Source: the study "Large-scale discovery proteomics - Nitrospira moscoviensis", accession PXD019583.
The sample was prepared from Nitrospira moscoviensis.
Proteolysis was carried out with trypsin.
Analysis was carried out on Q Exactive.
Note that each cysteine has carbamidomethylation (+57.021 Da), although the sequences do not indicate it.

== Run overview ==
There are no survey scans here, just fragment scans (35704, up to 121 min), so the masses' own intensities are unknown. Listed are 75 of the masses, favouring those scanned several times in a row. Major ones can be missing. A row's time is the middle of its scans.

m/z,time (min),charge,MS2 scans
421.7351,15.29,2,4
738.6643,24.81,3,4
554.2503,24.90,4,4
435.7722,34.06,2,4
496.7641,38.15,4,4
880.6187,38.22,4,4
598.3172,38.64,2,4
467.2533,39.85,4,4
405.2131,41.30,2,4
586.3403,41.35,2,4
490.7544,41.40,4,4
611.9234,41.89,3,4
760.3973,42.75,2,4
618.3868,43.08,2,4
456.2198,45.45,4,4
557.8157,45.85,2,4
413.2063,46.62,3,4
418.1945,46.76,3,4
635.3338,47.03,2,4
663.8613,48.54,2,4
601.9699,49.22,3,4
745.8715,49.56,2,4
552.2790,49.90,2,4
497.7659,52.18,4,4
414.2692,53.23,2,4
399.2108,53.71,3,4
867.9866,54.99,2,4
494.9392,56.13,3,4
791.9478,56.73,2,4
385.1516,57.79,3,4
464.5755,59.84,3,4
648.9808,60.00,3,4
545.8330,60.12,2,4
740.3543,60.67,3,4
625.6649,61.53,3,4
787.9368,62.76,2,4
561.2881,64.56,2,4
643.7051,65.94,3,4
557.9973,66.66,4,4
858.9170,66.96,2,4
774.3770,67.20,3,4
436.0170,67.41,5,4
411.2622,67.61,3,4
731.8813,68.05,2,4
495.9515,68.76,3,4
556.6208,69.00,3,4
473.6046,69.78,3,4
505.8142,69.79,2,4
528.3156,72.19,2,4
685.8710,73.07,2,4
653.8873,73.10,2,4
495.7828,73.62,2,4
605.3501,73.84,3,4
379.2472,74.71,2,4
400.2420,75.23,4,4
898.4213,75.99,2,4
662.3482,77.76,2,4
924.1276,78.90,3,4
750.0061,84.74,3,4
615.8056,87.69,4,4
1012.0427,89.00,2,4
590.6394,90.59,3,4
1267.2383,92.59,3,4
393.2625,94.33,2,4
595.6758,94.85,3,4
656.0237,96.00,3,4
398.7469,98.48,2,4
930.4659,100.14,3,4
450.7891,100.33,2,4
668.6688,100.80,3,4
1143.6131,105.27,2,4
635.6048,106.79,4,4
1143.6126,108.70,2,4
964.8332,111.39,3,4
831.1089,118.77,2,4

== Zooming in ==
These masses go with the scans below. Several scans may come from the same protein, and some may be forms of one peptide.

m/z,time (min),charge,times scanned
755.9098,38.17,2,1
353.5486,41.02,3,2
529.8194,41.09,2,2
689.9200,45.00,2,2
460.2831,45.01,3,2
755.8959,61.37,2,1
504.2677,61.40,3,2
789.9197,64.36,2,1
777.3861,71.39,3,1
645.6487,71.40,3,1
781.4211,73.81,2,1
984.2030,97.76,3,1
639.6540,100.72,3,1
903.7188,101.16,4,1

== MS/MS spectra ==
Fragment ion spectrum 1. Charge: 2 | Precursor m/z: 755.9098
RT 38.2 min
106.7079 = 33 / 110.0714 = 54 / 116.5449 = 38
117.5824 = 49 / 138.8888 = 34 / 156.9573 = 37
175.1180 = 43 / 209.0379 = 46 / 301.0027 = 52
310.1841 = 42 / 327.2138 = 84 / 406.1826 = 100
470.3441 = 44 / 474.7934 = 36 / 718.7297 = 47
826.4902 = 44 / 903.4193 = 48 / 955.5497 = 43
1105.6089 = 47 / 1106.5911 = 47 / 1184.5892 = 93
Matched peaks: y1 = 175.1180 | b3-NH3 = 310.1841 | b3 = 327.2138 | y3 = 406.1826 | y8 = 903.4193 | b11 = 1105.6089 | y11 = 1184.5892
Best hit: IGRPLAPLTADCAR
Estimated probability: 0.90
From: DNA-binding protein Fis / transcriptional regulator, Fis family (NITMOv2_0458, A0A0K2G7P6)

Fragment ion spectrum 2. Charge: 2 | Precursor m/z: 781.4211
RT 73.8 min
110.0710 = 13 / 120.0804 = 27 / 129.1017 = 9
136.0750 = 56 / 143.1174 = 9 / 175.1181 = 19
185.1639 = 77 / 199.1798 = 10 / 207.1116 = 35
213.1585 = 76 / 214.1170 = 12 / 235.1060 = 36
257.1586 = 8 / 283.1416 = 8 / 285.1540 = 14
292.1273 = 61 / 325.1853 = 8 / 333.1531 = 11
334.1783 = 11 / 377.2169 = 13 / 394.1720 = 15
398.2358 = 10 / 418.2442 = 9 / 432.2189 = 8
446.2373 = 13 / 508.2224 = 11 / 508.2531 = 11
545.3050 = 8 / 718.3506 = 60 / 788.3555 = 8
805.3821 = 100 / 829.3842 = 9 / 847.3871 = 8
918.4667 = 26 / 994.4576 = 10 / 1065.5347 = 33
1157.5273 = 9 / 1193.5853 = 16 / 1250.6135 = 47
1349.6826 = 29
Matched peaks: F immonium = 120.0804 | y1 = 175.1181 | a2 = 185.1639 | b2 = 213.1585 | VGG internal = 214.1170 | VGGA internal = 285.1540 | GGAF internal = 333.1531 | y4 = 508.2531 | y7-NH3 = 788.3555 | y7 = 805.3821 | y8 = 918.4667 | y9 = 1065.5347 | y11 = 1193.5853 | y12 = 1250.6135 | y13 = 1349.6826
Best hit: IVVGGAFLPAETMTR
Estimated probability: 0.99
From: KOW domain-containing protein (NITMOv2_3301, A0A0K2GFR2)
Probable second peptide in the scan: AYGLYFEPLNCSK [z=2] - b2 = 235.1060 | b3 = 292.1273 | y3 = 394.1720 | y6 = 718.3506 | y8 = 994.4576 | y9 = 1157.5273

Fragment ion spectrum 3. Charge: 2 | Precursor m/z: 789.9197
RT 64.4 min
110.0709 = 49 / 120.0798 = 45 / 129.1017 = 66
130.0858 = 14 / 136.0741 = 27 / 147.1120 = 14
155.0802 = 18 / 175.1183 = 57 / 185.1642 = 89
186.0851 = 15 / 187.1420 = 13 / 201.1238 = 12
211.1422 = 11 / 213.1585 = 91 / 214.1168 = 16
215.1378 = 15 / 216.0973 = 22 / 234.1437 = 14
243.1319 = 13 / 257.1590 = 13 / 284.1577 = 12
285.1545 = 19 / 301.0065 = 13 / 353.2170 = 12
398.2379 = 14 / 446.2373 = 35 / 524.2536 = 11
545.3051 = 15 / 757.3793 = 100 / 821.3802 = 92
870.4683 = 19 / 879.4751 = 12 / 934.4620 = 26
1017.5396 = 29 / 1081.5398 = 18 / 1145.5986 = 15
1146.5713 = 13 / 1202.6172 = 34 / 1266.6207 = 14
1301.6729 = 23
Matched peaks: F immonium = 120.0798 | y1 = 175.1183 | a2 = 185.1642 | GGA internal = 186.0851 | b2 = 213.1585 | VGG internal = 214.1168 | VGGA internal = 285.1545 | y4 = 524.2536 | y7-CH4SO = 757.3793 | y7 = 821.3802 | y8-CH4SO = 870.4683 | y8 = 934.4620 | y9-CH4SO = 1017.5396 | y9 = 1081.5398 | y11-CH4SO = 1145.5986 | y12-CH4SO = 1202.6172 | y12 = 1266.6207
Best hit: IVVGGAFLPAETM[+15.9949]TR picked at isotope +1
Estimated probability: 0.99
From: KOW domain-containing protein (NITMOv2_3301, A0A0K2GFR2)

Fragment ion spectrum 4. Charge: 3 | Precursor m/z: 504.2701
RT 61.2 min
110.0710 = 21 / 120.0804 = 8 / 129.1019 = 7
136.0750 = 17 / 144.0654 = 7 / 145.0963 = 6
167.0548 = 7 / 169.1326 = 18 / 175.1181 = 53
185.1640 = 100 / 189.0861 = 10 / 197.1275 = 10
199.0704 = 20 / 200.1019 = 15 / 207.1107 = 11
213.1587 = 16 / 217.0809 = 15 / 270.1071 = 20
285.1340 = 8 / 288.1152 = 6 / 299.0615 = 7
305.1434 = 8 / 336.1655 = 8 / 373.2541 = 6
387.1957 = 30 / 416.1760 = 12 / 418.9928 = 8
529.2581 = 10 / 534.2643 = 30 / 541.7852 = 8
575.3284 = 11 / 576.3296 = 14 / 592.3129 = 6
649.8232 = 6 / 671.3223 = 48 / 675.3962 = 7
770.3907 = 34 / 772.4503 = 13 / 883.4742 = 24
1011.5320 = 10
Matched peaks: H immonium = 110.0710 | F immonium = 120.0804 | y1 = 175.1181 | a2 = 185.1640 | DT-CO internal = 189.0861 | DT-H2O internal = 199.0704 | AQ internal = 200.1019 | b2 = 213.1587 | DT internal = 217.0809 | DTA-H2O internal = 270.1071 | HF internal = 285.1340 | DTA internal = 288.1152 | y5++ = 336.1655 | y3 = 387.1957 | DTAQ internal = 416.1760 | y4 = 534.2643 | y9++ = 541.7852 | y10++ = 592.3129 | y11++ = 649.8232 | y5 = 671.3223 | y6 = 770.3907 | y7 = 883.4742 | y8 = 1011.5320
Best hit: VIDTAQLVHFPDR
Estimated probability: 0.99
From: DNA-binding protein Fis / transcriptional regulator, Fis family (NITMOv2_0458, A0A0K2G7P6)

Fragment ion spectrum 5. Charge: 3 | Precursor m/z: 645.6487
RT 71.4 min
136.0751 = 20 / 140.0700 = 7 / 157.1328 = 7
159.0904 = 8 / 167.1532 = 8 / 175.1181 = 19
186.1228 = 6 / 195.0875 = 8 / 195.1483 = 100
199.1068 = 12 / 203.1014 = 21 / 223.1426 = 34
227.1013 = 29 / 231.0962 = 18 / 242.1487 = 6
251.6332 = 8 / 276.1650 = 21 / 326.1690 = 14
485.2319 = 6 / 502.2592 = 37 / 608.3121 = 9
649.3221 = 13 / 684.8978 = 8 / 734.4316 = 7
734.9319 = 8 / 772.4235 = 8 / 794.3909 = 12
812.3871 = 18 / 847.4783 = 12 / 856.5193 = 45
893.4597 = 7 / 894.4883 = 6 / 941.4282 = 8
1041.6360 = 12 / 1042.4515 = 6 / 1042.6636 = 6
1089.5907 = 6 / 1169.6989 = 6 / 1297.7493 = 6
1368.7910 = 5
Matched peaks: Y immonium = 136.0751 | a2 = 157.1328 | W immonium = 159.0904 | y1 = 175.1181 | b3 = 242.1487 | y4++ = 251.6332 | y2 = 276.1650 | y4-NH3 = 485.2319 | y4 = 502.2592 | b7 = 608.3121 | y5 = 649.3221 | b8 = 794.3909 | y6 = 812.3871 | b9 = 893.4597 | y7 = 941.4282
Best hit: ALGTHGAWVTEYFPETR
Estimated probability: 0.99
From: DNA-binding protein Fis / transcriptional regulator, Fis family (NITMOv2_0458, A0A0K2G7P6)

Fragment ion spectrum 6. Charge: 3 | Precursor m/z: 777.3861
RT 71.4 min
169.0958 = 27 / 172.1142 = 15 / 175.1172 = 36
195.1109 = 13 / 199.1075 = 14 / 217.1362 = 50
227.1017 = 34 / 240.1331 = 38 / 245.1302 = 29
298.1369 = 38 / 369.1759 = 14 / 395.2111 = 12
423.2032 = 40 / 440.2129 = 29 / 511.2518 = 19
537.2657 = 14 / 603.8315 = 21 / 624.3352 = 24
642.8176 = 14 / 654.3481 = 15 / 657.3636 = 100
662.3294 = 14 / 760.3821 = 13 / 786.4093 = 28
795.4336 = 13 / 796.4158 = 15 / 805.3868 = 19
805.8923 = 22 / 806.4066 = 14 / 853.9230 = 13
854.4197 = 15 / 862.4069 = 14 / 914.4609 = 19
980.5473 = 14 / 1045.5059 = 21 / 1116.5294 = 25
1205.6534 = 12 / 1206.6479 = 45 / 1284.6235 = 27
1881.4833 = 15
Matched peaks: y1 = 175.1172 | AAP internal = 240.1331 | PEA internal = 298.1369 | PEAA internal = 369.1759 | PPPM internal = 423.2032 | PEAAA internal = 440.2129 | PEAAAP internal = 537.2657 | b7 = 624.3352 | y13++ = 642.8176 | y7 = 657.3636 | y8 = 786.4093 | y16++ = 805.3868 | y16++ isotope = 805.8923 | y17++ = 853.9230 | y17++ isotope = 854.4197 | y9 = 914.4609 | y10 = 1045.5059 | y11 = 1116.5294 | y13 = 1284.6235
Best hit: ALPEAAAPPPMPAAMQEPSAGGIR
Estimated probability: 0.90
From: DNA-binding protein Fis / transcriptional regulator, Fis family (NITMOv2_0458, A0A0K2G7P6)

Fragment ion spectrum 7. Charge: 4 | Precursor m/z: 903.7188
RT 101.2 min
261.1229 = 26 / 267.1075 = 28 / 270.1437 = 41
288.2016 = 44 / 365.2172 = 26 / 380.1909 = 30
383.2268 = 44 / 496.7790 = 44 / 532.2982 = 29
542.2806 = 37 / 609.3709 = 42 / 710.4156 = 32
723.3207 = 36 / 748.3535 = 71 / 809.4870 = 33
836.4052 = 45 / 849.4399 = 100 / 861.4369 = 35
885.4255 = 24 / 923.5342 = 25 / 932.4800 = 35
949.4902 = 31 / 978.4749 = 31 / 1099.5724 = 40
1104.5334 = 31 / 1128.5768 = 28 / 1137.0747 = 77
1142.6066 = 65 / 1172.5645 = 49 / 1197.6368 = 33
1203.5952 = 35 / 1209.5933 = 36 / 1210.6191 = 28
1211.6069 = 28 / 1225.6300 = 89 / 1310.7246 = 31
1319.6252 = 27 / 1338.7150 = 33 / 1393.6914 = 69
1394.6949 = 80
Matched peaks: PAT internal = 270.1437 | IPAT internal = 383.2268 | b9++ = 542.2806 | b5 = 609.3709 | b6 = 710.4156 | b7 = 809.4870 | y9 = 849.4399 | b8 = 923.5342 | y10 = 978.4749 | y22-NH3++ = 1128.5768 | y22++ = 1137.0747 | y12 = 1172.5645 | a11 = 1197.6368 | b11 = 1225.6300 | a12 = 1310.7246 | y13 = 1319.6252 | b12 = 1338.7150
Best hit: ERPLITVNCAAIPATLIESELFGHEPGAFTGATK picked at isotope +1
Estimated probability: 0.90
From: DNA-binding protein Fis / transcriptional regulator, Fis family (NITMOv2_0458, A0A0K2G7P6)

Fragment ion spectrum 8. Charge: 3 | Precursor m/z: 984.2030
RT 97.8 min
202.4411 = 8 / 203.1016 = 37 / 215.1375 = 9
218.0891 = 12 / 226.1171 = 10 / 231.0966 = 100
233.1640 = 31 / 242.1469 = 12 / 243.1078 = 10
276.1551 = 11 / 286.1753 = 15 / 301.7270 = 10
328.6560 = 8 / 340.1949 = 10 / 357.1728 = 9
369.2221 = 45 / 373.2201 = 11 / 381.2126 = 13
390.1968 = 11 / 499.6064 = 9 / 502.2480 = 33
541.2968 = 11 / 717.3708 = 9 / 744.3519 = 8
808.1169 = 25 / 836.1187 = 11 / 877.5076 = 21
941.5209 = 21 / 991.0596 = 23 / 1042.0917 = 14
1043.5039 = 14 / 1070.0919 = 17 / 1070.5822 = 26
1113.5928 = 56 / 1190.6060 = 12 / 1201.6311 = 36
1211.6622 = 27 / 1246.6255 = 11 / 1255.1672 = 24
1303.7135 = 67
Matched peaks: a2 = 203.1016 | b2 = 231.0966 | y3 = 369.2221 | PSPV internal = 381.2126 | PVSGTV internal = 541.2968 | y17++ = 941.5209 | y18++ = 991.0596 | y20++ = 1070.0919 | y21++ = 1113.5928 | y23++ = 1211.6622 | y24++ = 1255.1672 | y25++ = 1303.7135
Best hit: TEIPSPVSGTVESISTVTGQVLLREPPR picked at isotope +1
Estimated probability: 0.90
From: KOW domain-containing protein (NITMOv2_3301, A0A0K2GFR2)

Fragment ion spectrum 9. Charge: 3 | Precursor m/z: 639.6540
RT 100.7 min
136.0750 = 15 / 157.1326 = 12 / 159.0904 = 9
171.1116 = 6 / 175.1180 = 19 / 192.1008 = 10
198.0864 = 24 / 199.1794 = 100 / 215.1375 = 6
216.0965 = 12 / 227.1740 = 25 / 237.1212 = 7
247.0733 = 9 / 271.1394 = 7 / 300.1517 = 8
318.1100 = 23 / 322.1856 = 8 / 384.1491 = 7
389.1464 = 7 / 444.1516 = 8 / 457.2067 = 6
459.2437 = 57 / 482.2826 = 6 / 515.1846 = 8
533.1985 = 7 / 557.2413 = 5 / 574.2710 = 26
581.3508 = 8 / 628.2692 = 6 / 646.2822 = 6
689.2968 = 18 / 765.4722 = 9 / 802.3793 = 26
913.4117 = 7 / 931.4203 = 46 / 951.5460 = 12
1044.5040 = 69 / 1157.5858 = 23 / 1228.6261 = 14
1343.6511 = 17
Matched peaks: LG internal = 171.1116 | y1 = 175.1180 | GSA-H2O internal = 198.0864 | a2 = 199.1794 | GSA internal = 216.0965 | b2 = 227.1740 | MD internal = 247.0733 | DAI internal = 300.1517 | AMD internal = 318.1100 | y2 = 322.1856 | AMDA internal = 389.1464 | y7-H2O++ = 457.2067 | y3 = 459.2437 | DDHF internal = 515.1846 | y4-NH3 = 557.2413 | y4 = 574.2710 | y5 = 689.2968 | y6 = 802.3793 | y7-H2O = 913.4117 | y7 = 931.4203 | y8 = 1044.5040 | y9 = 1157.5858 | y10 = 1228.6261 | y11 = 1343.6511
Best hit: LLGSAMDAIIELDDHFR picked at isotope +1
Estimated probability: 0.99
From: DNA-binding protein Fis / transcriptional regulator, Fis family (NITMOv2_0458, A0A0K2G7P6)

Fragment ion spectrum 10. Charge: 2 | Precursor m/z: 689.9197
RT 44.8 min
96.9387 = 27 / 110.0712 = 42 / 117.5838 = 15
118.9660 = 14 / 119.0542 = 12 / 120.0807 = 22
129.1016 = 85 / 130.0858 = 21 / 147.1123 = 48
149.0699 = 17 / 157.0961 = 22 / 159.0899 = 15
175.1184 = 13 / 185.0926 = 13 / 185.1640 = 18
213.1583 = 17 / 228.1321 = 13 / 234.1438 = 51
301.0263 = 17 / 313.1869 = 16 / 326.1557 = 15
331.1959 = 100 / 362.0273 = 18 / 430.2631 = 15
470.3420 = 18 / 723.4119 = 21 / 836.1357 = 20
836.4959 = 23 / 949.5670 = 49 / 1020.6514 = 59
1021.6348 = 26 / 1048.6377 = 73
Matched peaks: y1-H2O = 129.1016 | y1-NH3 = 130.0858 | y1 = 147.1123 | GV internal = 157.0961 | PS internal = 185.0926 | VI-CO internal = 185.1640 | VI internal = 213.1583 | b3 = 228.1321 | y2 = 234.1438 | y3-H2O = 313.1869 | y3 = 331.1959 | y4 = 430.2631 | b7 = 723.4119 | b8 = 836.4959 | a10 = 1020.6514 | b10 = 1048.6377
Best hit: AGVIRPEIIVPSK
Estimated probability: 0.99
From: KOW domain-containing protein (NITMOv2_3301, A0A0K2GFR2)

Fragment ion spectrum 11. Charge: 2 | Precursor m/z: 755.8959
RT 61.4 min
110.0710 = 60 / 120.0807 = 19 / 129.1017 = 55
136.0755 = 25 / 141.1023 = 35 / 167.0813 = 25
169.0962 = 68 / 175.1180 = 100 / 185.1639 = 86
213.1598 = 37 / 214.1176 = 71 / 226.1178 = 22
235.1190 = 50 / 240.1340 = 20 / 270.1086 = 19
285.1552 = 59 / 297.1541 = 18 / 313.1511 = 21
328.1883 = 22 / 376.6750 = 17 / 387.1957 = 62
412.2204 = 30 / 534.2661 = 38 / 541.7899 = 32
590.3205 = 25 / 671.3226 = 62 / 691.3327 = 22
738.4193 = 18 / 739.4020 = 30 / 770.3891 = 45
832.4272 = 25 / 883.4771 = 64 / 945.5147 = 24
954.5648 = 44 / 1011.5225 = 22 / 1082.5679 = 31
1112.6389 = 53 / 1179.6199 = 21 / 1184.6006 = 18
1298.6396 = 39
The same neutral mass as scan 4, at another charge and at about the same time. Recurring here: that scan's y1, y3, y4, y5, y6, y7, y8 and y9++.
Matched peaks: H immonium = 110.0710 | F immonium = 120.0807 | y1 = 175.1180 | a2 = 185.1639 | b2 = 213.1598 | b3 = 328.1883 | y3 = 387.1957 | y4 = 534.2661 | y9++ = 541.7899 | y5 = 671.3226 | y6 = 770.3891 | y7 = 883.4771 | y8 = 1011.5225 | y9 = 1082.5679 | y11 = 1298.6396
Best hit: VIDTAQLVHFPDR
Estimated probability: 0.90
From: DNA-binding protein Fis / transcriptional regulator, Fis family (NITMOv2_0458, A0A0K2G7P6)

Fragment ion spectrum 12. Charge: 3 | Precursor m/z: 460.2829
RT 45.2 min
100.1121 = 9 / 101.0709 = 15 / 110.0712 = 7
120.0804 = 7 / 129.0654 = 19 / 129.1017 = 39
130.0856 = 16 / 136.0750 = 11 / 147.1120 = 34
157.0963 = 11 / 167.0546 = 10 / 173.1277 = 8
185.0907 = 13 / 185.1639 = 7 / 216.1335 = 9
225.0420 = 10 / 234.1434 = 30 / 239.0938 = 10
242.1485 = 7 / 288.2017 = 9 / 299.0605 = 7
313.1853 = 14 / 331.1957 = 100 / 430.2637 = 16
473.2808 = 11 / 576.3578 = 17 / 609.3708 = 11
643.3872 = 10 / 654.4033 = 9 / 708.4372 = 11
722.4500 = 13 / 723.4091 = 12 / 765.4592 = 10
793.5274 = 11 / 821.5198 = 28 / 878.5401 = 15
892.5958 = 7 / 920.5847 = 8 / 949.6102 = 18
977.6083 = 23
The same neutral mass as scan 10, at another charge and at about the same time. Shared peaks include scan 10's b7, y1, y2, y3 and y4.
Matched peaks: a2 = 101.0709 | b2 = 129.0654 | y1-H2O = 129.1017 | y1-NH3 = 130.0856 | y1 = 147.1120 | y3-H2O++ = 157.0963 | PS internal = 185.0907 | y2-H2O = 216.1335 | y2 = 234.1434 | y3-H2O = 313.1853 | y3 = 331.1957 | y4 = 430.2637 | y10++ = 576.3578 | y12++ = 654.4033 | b7 = 723.4091
Best hit: AGVIRPEIIVPSK
Estimated probability: 0.99
From: KOW domain-containing protein (NITMOv2_3301, A0A0K2GFR2)

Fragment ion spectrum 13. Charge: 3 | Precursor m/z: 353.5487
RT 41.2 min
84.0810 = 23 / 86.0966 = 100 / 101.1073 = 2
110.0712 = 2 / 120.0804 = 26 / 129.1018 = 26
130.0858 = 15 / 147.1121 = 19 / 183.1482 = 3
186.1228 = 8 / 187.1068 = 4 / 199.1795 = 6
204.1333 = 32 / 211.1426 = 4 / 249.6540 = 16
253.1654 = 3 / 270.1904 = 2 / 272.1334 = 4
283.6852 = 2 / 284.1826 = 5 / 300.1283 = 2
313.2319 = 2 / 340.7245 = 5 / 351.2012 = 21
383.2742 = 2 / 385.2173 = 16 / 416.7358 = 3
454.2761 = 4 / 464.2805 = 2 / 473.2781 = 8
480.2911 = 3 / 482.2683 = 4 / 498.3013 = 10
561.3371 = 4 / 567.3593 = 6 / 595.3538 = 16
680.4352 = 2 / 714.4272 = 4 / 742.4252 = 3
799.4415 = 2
Matched peaks: K-NH3 immonium = 84.0810 | L/I immonium = 86.0966 | K immonium = 101.1073 | F immonium = 120.0804 | y1-H2O = 129.1018 | y1-NH3 = 130.0858 | y1 = 147.1121 | PL-CO internal = 183.1482 | y2-H2O = 186.1228 | y2-NH3 = 187.1068 | a2 = 199.1795 | y2 = 204.1333 | PL internal = 211.1426 | b4++ = 249.6540 | IR internal = 270.1904 | RD internal = 272.1334 | y3 = 351.2012 | b3 = 383.2742 | IRD internal = 385.2173 | y7++ = 416.7358 | y4 = 464.2805 | y8++ = 473.2781 | b4-H2O = 480.2911 | IRDP internal = 482.2683 | b4 = 498.3013 | y5 = 561.3371 | a5 = 567.3593 | b5 = 595.3538
Best hit: IIRDPLFGK
Estimated probability: 0.99
From: KOW domain-containing protein (NITMOv2_3301, A0A0K2GFR2)

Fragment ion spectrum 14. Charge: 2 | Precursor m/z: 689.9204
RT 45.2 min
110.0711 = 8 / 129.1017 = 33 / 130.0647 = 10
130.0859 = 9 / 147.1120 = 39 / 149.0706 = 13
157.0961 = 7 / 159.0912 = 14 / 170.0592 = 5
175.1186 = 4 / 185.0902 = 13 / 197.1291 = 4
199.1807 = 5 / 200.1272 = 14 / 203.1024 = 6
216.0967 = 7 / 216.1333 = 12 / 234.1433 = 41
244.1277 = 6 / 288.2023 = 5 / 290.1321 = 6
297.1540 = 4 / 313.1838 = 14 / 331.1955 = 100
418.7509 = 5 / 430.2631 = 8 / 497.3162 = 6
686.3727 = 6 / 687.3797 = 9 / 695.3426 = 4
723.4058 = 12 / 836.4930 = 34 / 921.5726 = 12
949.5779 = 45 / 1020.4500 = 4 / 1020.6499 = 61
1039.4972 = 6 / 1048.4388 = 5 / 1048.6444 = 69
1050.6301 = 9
The same neutral mass as scan 12, in a different charge state and at about the same time. The peaks in common include that scan's b7, y1, y2, y3 and y4.
Matched peaks: y1-H2O = 129.1017 | y1-NH3 = 130.0859 | y1 = 147.1120 | GV internal = 157.0961 | PS internal = 185.0902 | VP internal = 197.1291 | y2-H2O = 216.1333 | y2 = 234.1433 | y3-H2O = 313.1838 | y3 = 331.1955 | b8++ = 418.7509 | y4 = 430.2631 | b5 = 497.3162 | b7 = 723.4058 | b8 = 836.4930 | b9 = 949.5779 | a10 = 1020.6499 | b10 = 1048.6444
Best hit: AGVIRPEIIVPSK
Estimated probability: 0.99
From: KOW domain-containing protein (NITMOv2_3301, A0A0K2GFR2)

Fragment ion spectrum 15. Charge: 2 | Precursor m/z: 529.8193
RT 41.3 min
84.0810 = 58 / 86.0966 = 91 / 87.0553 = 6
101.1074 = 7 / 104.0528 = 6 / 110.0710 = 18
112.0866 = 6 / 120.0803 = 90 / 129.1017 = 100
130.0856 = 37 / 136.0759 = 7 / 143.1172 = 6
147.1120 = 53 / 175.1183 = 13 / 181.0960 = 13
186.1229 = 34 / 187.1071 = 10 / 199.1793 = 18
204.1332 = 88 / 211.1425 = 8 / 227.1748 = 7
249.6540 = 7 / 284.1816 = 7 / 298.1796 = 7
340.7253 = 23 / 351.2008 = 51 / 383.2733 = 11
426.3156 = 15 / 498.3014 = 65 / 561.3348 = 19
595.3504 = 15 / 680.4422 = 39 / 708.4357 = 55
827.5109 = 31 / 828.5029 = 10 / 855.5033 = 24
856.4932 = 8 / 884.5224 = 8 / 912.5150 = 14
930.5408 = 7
The same neutral mass as scan 13, at another charge and at about the same time. Recurring here: that scan's b3, b4, b4++, b5, y1, y2, y3 and y5.
Matched peaks: K-NH3 immonium = 84.0810 | L/I immonium = 86.0966 | K immonium = 101.1074 | R-NH3 immonium = 112.0866 | F immonium = 120.0803 | y1-H2O = 129.1017 | y1-NH3 = 130.0856 | y1 = 147.1120 | y2-H2O = 186.1229 | y2-NH3 = 187.1071 | a2 = 199.1793 | y2 = 204.1332 | PL internal = 211.1425 | b2 = 227.1748 | b4++ = 249.6540 | b5++ = 298.1796 | y3 = 351.2008 | b3 = 383.2733 | b4 = 498.3014 | y5 = 561.3348 | b5 = 595.3504 | a6 = 680.4422 | b6 = 708.4357 | a7 = 827.5109 | b7 = 855.5033
Best hit: IIRDPLFGK
Estimated probability: 0.99
From: KOW domain-containing protein (NITMOv2_3301, A0A0K2GFR2)

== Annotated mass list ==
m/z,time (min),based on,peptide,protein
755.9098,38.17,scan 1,IGRPLAPLTADCAR,"DNA-binding protein Fis / transcriptional regulator, Fis family (A0A0K2G7P6)"
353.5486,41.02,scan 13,IIRDPLFGK,KOW domain-containing protein (A0A0K2GFR2)
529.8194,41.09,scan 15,IIRDPLFGK,KOW domain-containing protein (A0A0K2GFR2)
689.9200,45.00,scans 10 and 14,AGVIRPEIIVPSK,KOW domain-containing protein (A0A0K2GFR2)
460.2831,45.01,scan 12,AGVIRPEIIVPSK,KOW domain-containing protein (A0A0K2GFR2)
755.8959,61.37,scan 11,VIDTAQLVHFPDR,"DNA-binding protein Fis / transcriptional regulator, Fis family (A0A0K2G7P6)"
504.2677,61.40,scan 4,VIDTAQLVHFPDR,"DNA-binding protein Fis / transcriptional regulator, Fis family (A0A0K2G7P6)"
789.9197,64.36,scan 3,IVVGGAFLPAETM[+15.9949]TR picked at isotope +1,KOW domain-containing protein (A0A0K2GFR2)
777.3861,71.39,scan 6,ALPEAAAPPPMPAAMQEPSAGGIR,"DNA-binding protein Fis / transcriptional regulator, Fis family (A0A0K2G7P6)"
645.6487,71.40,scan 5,ALGTHGAWVTEYFPETR,"DNA-binding protein Fis / transcriptional regulator, Fis family (A0A0K2G7P6)"
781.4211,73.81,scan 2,IVVGGAFLPAETMTR,KOW domain-containing protein (A0A0K2GFR2)
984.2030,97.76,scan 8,TEIPSPVSGTVESISTVTGQVLLREPPR picked at isotope +1,KOW domain-containing protein (A0A0K2GFR2)
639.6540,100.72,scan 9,LLGSAMDAIIELDDHFR picked at isotope +1,"DNA-binding protein Fis / transcriptional regulator, Fis family (A0A0K2G7P6)"
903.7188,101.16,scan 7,ERPLITVNCAAIPATLIESELFGHEPGAFTGATK picked at isotope +1,"DNA-binding protein Fis / transcriptional regulator, Fis family (A0A0K2G7P6)"

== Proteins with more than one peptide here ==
- Scans 1, 4, 5, 6, 7, 9 and 11: 6 peptides of DNA-binding protein Fis / transcriptional regulator, Fis family (NITMOv2_0458, A0A0K2G7P6). These scans cover residues 47-63, 92-104, 187-203, 378-411, 522-535 and 570-593 of its 647 residues.
- Scans 2, 3, 8, 10, 12, 13, 14 and 15: 4 peptides of KOW domain-containing protein (NITMOv2_3301, A0A0K2GFR2). These scans cover residues 98-125, 193-207, 285-297 and 321-329 of its 375 residues.